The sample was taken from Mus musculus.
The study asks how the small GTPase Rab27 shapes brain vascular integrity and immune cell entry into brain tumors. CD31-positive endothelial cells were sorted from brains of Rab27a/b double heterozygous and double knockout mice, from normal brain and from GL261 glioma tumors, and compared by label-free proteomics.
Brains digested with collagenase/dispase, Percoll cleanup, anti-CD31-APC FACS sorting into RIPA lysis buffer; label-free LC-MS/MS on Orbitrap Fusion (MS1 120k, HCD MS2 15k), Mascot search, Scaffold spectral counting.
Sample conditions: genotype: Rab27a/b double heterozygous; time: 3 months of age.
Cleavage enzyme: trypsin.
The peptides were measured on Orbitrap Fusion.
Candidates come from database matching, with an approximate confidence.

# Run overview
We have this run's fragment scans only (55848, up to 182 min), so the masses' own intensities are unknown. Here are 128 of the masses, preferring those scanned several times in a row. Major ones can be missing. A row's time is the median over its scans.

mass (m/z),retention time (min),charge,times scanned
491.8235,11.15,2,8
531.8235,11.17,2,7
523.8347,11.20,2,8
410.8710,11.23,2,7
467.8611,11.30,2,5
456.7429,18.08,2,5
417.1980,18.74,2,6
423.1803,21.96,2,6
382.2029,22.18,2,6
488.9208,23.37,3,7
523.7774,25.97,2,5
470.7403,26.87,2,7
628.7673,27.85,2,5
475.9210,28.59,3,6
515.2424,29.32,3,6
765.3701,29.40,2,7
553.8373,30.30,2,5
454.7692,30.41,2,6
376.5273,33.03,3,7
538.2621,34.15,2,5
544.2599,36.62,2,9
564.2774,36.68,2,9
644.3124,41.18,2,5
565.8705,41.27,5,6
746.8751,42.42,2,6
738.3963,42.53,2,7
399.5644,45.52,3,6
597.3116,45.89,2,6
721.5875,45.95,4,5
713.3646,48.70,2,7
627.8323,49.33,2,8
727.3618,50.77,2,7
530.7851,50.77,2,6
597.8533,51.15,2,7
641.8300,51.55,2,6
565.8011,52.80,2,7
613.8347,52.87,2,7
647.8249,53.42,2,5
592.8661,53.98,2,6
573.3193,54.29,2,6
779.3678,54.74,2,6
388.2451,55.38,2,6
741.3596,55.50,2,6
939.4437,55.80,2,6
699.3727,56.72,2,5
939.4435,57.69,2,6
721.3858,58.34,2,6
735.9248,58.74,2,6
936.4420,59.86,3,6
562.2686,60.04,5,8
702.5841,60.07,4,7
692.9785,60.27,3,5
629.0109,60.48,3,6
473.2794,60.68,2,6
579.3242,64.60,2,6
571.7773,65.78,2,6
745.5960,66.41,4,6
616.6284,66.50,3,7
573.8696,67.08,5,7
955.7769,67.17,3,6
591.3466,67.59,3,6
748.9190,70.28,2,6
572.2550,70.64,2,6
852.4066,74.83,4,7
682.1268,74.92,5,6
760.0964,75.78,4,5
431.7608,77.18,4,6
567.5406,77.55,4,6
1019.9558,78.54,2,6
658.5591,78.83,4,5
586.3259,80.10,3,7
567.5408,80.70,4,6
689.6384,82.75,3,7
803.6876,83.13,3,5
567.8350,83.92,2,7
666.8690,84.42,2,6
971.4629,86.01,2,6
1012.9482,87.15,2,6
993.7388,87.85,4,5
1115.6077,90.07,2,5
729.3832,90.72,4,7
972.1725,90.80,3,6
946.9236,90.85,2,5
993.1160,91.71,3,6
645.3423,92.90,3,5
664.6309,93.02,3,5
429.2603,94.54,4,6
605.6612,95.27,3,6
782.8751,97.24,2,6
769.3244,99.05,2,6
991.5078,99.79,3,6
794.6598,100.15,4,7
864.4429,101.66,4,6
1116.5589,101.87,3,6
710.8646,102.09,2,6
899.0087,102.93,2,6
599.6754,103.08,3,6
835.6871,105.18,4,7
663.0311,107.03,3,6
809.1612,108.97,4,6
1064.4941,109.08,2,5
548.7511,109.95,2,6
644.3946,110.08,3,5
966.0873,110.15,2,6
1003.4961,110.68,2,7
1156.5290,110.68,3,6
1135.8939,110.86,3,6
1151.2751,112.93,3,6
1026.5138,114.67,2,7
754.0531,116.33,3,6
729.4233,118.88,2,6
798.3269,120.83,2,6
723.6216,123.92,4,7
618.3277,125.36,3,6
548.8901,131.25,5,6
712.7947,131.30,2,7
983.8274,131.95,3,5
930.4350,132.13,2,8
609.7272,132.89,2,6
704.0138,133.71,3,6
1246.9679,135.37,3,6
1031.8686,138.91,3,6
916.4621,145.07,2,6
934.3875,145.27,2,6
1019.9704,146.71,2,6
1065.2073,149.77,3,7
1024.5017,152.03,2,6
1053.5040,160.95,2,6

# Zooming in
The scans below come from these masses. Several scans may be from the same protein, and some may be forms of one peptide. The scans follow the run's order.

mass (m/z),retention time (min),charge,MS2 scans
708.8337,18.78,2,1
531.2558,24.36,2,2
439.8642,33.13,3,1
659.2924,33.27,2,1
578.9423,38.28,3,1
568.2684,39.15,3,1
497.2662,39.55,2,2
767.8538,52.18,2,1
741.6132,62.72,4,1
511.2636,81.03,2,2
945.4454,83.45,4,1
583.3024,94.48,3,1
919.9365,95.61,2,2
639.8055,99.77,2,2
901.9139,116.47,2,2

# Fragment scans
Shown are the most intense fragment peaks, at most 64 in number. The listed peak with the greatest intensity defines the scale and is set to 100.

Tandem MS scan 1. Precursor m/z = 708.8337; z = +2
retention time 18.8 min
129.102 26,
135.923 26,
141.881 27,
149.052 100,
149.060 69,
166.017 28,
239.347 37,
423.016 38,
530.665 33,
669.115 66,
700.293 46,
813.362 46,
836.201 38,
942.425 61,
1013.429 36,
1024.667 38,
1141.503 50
Best match: (+27.99)-QREEEIEAQEK (0.35)
Annotation: 700.293 -> b5, 813.362 -> b6, 942.425 -> b7, 1141.503 -> b9, 129.102 -> y1-H2O

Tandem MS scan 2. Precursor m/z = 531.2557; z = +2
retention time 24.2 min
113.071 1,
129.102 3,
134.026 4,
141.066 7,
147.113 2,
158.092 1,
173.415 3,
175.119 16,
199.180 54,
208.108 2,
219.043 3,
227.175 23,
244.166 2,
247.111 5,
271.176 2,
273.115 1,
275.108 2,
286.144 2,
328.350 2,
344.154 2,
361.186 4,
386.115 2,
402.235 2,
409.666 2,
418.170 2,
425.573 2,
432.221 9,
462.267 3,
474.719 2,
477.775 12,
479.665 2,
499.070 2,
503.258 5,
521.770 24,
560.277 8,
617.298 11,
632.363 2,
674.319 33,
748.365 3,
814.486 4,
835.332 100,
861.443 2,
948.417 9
Best match: LLC[+58.0055]GGGAAADR (0.90)
Annotation: 175.119 -> y1, 361.186 -> y3, 432.221 -> y4, 503.258 -> y5, 560.277 -> y6, 617.298 -> y7, 674.319 -> y8, 835.332 -> y9, 418.170 -> y9++, 948.417 -> y10, 227.175 -> b2, 158.092 -> y1-NH3, 273.115 -> y2-NH3, 344.154 -> y3-NH3, 199.180 -> a2, 219.043 -> int(C[+58.0055]G)

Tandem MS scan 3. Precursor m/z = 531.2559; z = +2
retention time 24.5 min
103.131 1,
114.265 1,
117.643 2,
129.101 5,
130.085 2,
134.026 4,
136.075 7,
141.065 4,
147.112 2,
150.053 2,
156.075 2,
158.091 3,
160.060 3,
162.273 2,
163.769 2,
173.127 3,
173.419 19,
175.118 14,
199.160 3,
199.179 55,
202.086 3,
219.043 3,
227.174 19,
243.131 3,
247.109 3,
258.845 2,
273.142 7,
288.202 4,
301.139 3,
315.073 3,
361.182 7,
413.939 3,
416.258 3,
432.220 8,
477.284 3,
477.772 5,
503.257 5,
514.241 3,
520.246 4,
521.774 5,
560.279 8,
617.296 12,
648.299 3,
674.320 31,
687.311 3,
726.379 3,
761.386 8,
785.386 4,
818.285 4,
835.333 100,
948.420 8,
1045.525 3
The same precursor as scan 2 and at about the same time. The peaks in common include that scan's y3, y4, y5, y6, y7, y8, y9 and y10.
Best match: LLC[+58.0055]GGGAAADR (0.90)
Annotation: 175.118 -> y1, 361.182 -> y3, 432.220 -> y4, 503.257 -> y5, 560.279 -> y6, 617.296 -> y7, 674.320 -> y8, 835.333 -> y9, 948.420 -> y10, 227.174 -> b2, 158.091 -> y1-NH3, 199.179 -> a2, 219.043 -> int(C[+58.0055]G)

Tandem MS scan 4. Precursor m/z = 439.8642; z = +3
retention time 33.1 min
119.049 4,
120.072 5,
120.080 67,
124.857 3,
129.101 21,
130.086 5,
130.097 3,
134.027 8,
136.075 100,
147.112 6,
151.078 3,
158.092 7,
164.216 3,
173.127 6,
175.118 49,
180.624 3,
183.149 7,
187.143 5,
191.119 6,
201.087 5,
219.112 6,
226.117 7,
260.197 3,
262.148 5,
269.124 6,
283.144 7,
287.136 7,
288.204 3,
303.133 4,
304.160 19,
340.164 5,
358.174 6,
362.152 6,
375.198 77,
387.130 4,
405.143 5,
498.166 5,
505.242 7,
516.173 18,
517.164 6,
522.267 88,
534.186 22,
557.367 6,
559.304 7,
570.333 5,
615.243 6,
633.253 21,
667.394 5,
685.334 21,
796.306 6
Best match: C[+58.0055]DKEVYFAER (0.90)
Annotation: 175.118 -> y1, 304.160 -> y2, 375.198 -> y3, 522.267 -> y4, 685.334 -> y5, 405.143 -> b3, 534.186 -> b4, 633.253 -> b5, 158.092 -> y1-NH3, 287.136 -> y2-NH3, 358.174 -> y3-NH3, 505.242 -> y4-NH3, 387.130 -> b3-H2O, 516.173 -> b4-H2O, 517.164 -> b4-NH3, 615.243 -> b5-H2O, 134.027 -> a1, 191.119 -> int(FA-CO), 201.087 -> int(AE), 219.112 -> int(FA), 120.080 -> immonium F, 136.075 -> immonium Y

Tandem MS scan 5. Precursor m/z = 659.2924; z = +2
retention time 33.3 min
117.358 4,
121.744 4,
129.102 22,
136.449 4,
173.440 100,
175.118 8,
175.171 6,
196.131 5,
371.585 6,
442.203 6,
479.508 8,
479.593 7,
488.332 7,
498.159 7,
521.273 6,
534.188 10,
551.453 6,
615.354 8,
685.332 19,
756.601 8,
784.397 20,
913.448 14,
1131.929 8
The same neutral mass as scan 4, in a different charge state and at about the same time. Shared peaks include scan 4's b4, y1 and y5.
Best match: C[+58.0055]DKEVYFAER (0.90)
Annotation: 175.118 -> y1, 685.332 -> y5, 784.397 -> y6, 913.448 -> y7, 521.273 -> y8++, 534.188 -> b4

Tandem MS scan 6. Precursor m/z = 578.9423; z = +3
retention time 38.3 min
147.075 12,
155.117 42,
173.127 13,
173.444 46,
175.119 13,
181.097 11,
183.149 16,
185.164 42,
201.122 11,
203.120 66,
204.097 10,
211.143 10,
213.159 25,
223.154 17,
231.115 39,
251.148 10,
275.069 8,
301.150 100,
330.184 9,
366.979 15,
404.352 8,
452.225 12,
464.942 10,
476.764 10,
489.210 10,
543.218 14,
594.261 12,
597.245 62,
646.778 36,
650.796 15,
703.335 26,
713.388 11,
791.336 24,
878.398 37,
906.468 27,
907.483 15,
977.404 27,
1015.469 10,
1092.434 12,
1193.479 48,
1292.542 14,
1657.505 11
Best match: VMVIVTDGESHDNYR (0.99)
Annotation: 175.119 -> y1, 452.225 -> y3, 791.336 -> y6, 977.404 -> y8, 489.210 -> y8++, 1092.434 -> y9, 1193.479 -> y10, 597.245 -> y10++, 1292.542 -> y11, 646.778 -> y11++, 231.115 -> b2, 330.184 -> b3, 203.120 -> a2

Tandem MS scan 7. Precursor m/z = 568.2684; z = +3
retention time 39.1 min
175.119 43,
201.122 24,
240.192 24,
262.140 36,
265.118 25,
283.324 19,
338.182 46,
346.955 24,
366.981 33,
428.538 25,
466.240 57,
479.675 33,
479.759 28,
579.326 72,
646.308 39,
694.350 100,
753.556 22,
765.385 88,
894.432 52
Best match: SKEDSVYEADLQYR (0.99)
Annotation: 175.119 -> y1, 338.182 -> y2, 466.240 -> y3, 579.326 -> y4, 694.350 -> y5, 765.385 -> y6, 894.432 -> y7, 646.308 -> b6, 265.118 -> b5-H2O++

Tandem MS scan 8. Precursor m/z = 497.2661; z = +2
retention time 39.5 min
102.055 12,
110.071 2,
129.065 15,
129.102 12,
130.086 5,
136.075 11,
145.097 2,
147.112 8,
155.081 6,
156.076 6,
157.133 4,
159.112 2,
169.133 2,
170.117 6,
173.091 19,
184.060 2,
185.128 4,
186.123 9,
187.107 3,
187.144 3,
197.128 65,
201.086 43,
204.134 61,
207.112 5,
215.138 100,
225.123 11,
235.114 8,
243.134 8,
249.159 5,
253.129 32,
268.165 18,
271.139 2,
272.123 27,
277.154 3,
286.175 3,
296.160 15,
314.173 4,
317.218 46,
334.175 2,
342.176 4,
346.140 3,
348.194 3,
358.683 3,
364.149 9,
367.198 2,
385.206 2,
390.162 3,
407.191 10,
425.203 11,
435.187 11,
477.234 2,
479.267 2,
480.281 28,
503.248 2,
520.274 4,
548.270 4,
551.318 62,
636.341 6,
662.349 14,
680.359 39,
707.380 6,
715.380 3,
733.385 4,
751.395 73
Best match: EIAEAYLGK (0.99)
Annotation: 147.112 -> y1, 204.134 -> y2, 317.218 -> y3, 480.281 -> y4, 551.318 -> y5, 680.359 -> y6, 751.395 -> y7, 243.134 -> b2, 314.173 -> b3, 129.102 -> y1-H2O, 130.086 -> y1-NH3, 186.123 -> y2-H2O, 187.107 -> y2-NH3, 662.349 -> y6-H2O, 733.385 -> y7-H2O, 367.198 -> y7-H2O++, 225.123 -> b2-H2O, 296.160 -> b3-H2O, 425.203 -> b4-H2O, 102.055 -> a1, 215.138 -> a2, 286.175 -> a3, 157.133 -> int(IA-CO), 173.091 -> int(AE-CO), 185.128 -> int(IA), 201.086 -> int(AE), 249.159 -> int(YL-CO), 272.123 -> int(AEA), 277.154 -> int(YL), 334.175 -> int(YLG), 346.140 -> int(EAY-H2O), 348.194 -> int(AYL), 364.149 -> int(EAY), 385.206 -> int(IAEA), 435.187 -> int(AEAY), 477.234 -> int(EAYL), 136.075 -> immonium Y

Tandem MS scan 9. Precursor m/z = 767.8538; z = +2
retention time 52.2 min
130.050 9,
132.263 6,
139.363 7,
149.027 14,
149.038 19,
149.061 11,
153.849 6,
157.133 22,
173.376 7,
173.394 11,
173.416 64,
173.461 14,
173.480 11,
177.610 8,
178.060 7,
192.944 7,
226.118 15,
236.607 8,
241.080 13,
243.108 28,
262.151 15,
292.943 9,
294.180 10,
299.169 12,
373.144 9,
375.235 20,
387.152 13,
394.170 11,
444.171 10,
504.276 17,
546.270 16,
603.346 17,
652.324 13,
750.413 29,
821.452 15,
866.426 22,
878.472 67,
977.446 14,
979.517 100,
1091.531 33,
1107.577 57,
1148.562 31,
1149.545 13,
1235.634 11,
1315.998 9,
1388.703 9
Best match: (+27.99)-TEQGPQVDETQFK (0.90)
Annotation: 294.180 -> y2, 652.324 -> y5, 866.426 -> y7, 1091.531 -> y9, 546.270 -> y9++, 1148.562 -> y10, 130.050 -> b1, 387.152 -> b3, 444.171 -> b4, 977.446 -> y8-NH3, 241.080 -> b2-H2O

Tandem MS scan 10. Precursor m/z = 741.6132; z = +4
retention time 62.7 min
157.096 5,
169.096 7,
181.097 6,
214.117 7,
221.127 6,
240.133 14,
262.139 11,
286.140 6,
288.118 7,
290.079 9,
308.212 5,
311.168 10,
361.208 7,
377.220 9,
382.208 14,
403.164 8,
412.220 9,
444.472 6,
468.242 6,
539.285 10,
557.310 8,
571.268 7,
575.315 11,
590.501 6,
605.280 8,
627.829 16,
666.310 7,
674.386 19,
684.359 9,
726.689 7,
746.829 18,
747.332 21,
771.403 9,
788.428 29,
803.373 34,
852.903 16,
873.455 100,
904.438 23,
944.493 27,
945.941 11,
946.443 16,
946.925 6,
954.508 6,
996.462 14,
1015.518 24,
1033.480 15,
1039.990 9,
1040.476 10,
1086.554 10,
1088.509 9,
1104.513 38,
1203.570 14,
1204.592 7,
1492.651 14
Best match: KTFPTVNPSTGEVIC[+58.0055]QVAEGNKEDVDK (0.90)
Annotation: 262.139 -> y2, 361.208 -> y3, 605.280 -> y5, 904.438 -> y8, 1033.480 -> y9, 1104.513 -> y10, 1203.570 -> y11, 1492.651 -> y13, 746.829 -> y13++, 803.373 -> y14++, 852.903 -> y15++, 945.941 -> y17++, 996.462 -> y18++, 1039.990 -> y19++, 1088.509 -> y20++, 377.220 -> b3, 575.315 -> b5, 674.386 -> b6, 788.428 -> b7, 557.310 -> b5-H2O, 771.403 -> b7-NH3, 954.508 -> b9-H2O, 214.117 -> int(VN), 286.140 -> int(PST), 288.118 -> int(TGE), 290.079 -> int(C[+58.0055]Q), 311.168 -> int(VNP), 403.164 -> int(IC[+58.0055]Q), 412.220 -> int(PTVN), 571.268 -> int(PSTGEV), 747.332 -> y13++ 13C, 946.443 -> y17++ 13C
Likely co-fragmented peptide: DLPAAAAPAGPASFAR (2+, m/z 741.89): 468.242 -> b5, 539.285 -> b6, 873.455 -> y9, 944.493 -> y10

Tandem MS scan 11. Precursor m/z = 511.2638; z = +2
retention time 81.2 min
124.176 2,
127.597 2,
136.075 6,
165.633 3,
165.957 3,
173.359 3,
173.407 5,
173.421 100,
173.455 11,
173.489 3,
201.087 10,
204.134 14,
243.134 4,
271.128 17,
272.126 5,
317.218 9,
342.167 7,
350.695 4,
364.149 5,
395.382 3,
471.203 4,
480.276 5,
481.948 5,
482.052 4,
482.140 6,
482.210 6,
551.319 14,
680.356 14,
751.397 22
Relative to scan 8, this peptide measures about 28.00 Da heavier. Recurring here: scan 8's y2, y3, y4, y5, y6 and y7. Shifted by that mass: scan 8's b2 to 271.128, b3 to 342.167.
Best match: (+27.99)-EIAEAYLGK (0.90)
Annotation: 204.134 -> y2, 317.218 -> y3, 480.276 -> y4, 551.319 -> y5, 680.356 -> y6, 751.397 -> y7, 271.128 -> b2, 342.167 -> b3, 471.203 -> b4, 243.134 -> a2, 364.149 -> int(EAY), 136.075 -> immonium Y

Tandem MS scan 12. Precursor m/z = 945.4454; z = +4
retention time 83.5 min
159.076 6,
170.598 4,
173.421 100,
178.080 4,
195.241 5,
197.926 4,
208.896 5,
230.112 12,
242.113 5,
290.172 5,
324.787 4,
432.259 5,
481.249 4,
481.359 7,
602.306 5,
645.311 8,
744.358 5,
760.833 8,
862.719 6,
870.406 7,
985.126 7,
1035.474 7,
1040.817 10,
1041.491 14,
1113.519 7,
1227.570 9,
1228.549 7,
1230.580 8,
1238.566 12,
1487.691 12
Best match: SAAATSAVPAPNHQPEVFC[+58.0055]NQIFINNEWHDAVSR (0.90)
Annotation: 432.259 -> y4, 870.406 -> y7, 1113.519 -> y9, 1227.570 -> y10, 1487.691 -> y12, 744.358 -> y12++, 1238.566 -> y20++, 1040.817 -> y26+++, 159.076 -> b2, 230.112 -> b3, 645.311 -> int(PAPNHQ)

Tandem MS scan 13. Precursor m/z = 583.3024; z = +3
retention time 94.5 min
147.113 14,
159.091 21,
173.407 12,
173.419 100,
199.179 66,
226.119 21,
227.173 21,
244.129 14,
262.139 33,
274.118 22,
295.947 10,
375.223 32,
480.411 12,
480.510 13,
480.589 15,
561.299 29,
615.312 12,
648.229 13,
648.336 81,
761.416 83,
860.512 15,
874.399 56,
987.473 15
Best match: ILDKC[+58.0055]NEIISWLDK (0.90)
Annotation: 147.113 -> y1, 262.139 -> y2, 375.223 -> y3, 561.299 -> y4, 648.336 -> y5, 761.416 -> y6, 227.173 -> b2, 874.399 -> b7, 987.473 -> b8, 244.129 -> y2-H2O, 199.179 -> a2, 274.118 -> int(SW), 159.091 -> immonium W

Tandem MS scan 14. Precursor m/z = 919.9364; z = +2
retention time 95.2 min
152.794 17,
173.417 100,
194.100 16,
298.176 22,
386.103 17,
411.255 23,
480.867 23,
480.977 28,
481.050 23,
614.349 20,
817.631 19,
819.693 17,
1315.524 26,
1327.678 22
Best match: SPLIIFSDC[+58.0055]NMENAVK (0.60)
Annotation: 1315.524 -> y11, 298.176 -> b3, 411.255 -> b4

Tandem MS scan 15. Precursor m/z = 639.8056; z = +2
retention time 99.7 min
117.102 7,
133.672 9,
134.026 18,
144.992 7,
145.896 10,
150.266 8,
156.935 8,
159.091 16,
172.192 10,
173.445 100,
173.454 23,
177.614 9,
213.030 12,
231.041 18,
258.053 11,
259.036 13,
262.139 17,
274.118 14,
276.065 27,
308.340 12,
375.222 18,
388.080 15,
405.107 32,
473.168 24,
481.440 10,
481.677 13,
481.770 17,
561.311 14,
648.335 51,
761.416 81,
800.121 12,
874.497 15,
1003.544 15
Relative to scan 13, this peptide measures about 469.29 Da lighter. Recurring here: scan 13's y2, y3, y4, y5 and y6. Moved by the same mass: scan 13's b7 to 405.107 (b3 here).
Best match: C[+58.0055]NEIISWLDK (0.90)
Annotation: 262.139 -> y2, 375.222 -> y3, 561.311 -> y4, 648.335 -> y5, 761.416 -> y6, 874.497 -> y7, 1003.544 -> y8, 276.065 -> b2, 405.107 -> b3, 258.053 -> b2-H2O, 259.036 -> b2-NH3, 388.080 -> b3-NH3, 134.026 -> a1, 274.118 -> int(SW), 159.091 -> immonium W

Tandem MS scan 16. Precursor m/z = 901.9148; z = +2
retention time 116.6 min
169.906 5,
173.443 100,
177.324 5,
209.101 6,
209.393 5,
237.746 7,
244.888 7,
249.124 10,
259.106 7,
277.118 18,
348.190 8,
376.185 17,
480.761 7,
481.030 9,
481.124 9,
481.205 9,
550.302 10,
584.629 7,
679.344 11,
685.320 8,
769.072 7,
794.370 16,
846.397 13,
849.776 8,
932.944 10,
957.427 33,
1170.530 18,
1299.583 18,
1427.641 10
Best match: (+27.99)-TFVQENVYDEFVER (0.80); or T(+27.99)FVQENVYDEFVER (0.10)
Positional isomers that this scan does not fully resolve.
Annotation, assuming the first: 550.302 -> y4, 679.344 -> y5, 794.370 -> y6, 957.427 -> y7, 1170.530 -> y9, 1299.583 -> y10, 1427.641 -> y11, 277.118 -> b2, 376.185 -> b3, 846.397 -> b7, 259.106 -> b2-H2O, 249.124 -> a2, 348.190 -> a3

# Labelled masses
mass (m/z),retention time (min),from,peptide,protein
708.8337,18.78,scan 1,(+27.99)-QREEEIEAQEK (only a guess),"Dnajc8, if the peptide is right"
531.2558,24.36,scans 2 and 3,LLC[+58.0055]GGGAAADR,Aldh2
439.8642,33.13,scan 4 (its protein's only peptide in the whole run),C[+58.0055]DKEVYFAER,Crip1 (rests on one peptide)
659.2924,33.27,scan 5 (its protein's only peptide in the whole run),C[+58.0055]DKEVYFAER,Crip1 (rests on one peptide)
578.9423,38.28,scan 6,VMVIVTDGESHDNYR,Itga1
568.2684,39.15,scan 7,SKEDSVYEADLQYR,Itga1
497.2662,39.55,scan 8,EIAEAYLGK,Hspa8
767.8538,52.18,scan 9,(+27.99)-TEQGPQVDETQFK,Aldh2
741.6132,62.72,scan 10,KTFPTVNPSTGEVIC[+58.0055]QVAEGNKEDVDK,Aldh2
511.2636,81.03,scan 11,(+27.99)-EIAEAYLGK,Hspa8
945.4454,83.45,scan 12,SAAATSAVPAPNHQPEVFC[+58.0055]NQIFINNEWHDAVSR,Aldh2
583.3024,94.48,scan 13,ILDKC[+58.0055]NEIISWLDK,Hspa8
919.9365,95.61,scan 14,SPLIIFSDC[+58.0055]NMENAVK (uncertain),"Aldh9a1, if the peptide is right"
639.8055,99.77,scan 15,C[+58.0055]NEIISWLDK,Hspa8
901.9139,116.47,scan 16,(+27.99)-TFVQENVYDEFVER (site uncertain),Aldh2

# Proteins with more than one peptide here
- Scans 2, 3, 9, 10, 12 and 16: 5 peptides of Aldehyde dehydrogenase, mitochondrial (Aldh2, P47738). These scans cover residues 20-80, 327-340, 358-370 and 386-396 of its 519 residues.
- Scans 6 and 7: 2 peptides of Integrin alpha-1 (Itga1, Q3V3R4). These scans cover residues 275-289 and 709-722 of its 1179 residues.
- Scans 8, 11, 13 and 15: 3 peptides of Heat shock cognate 71 kDa protein (Hspa8, P63017). These scans cover residues 129-137 and 570-583 of its 646 residues.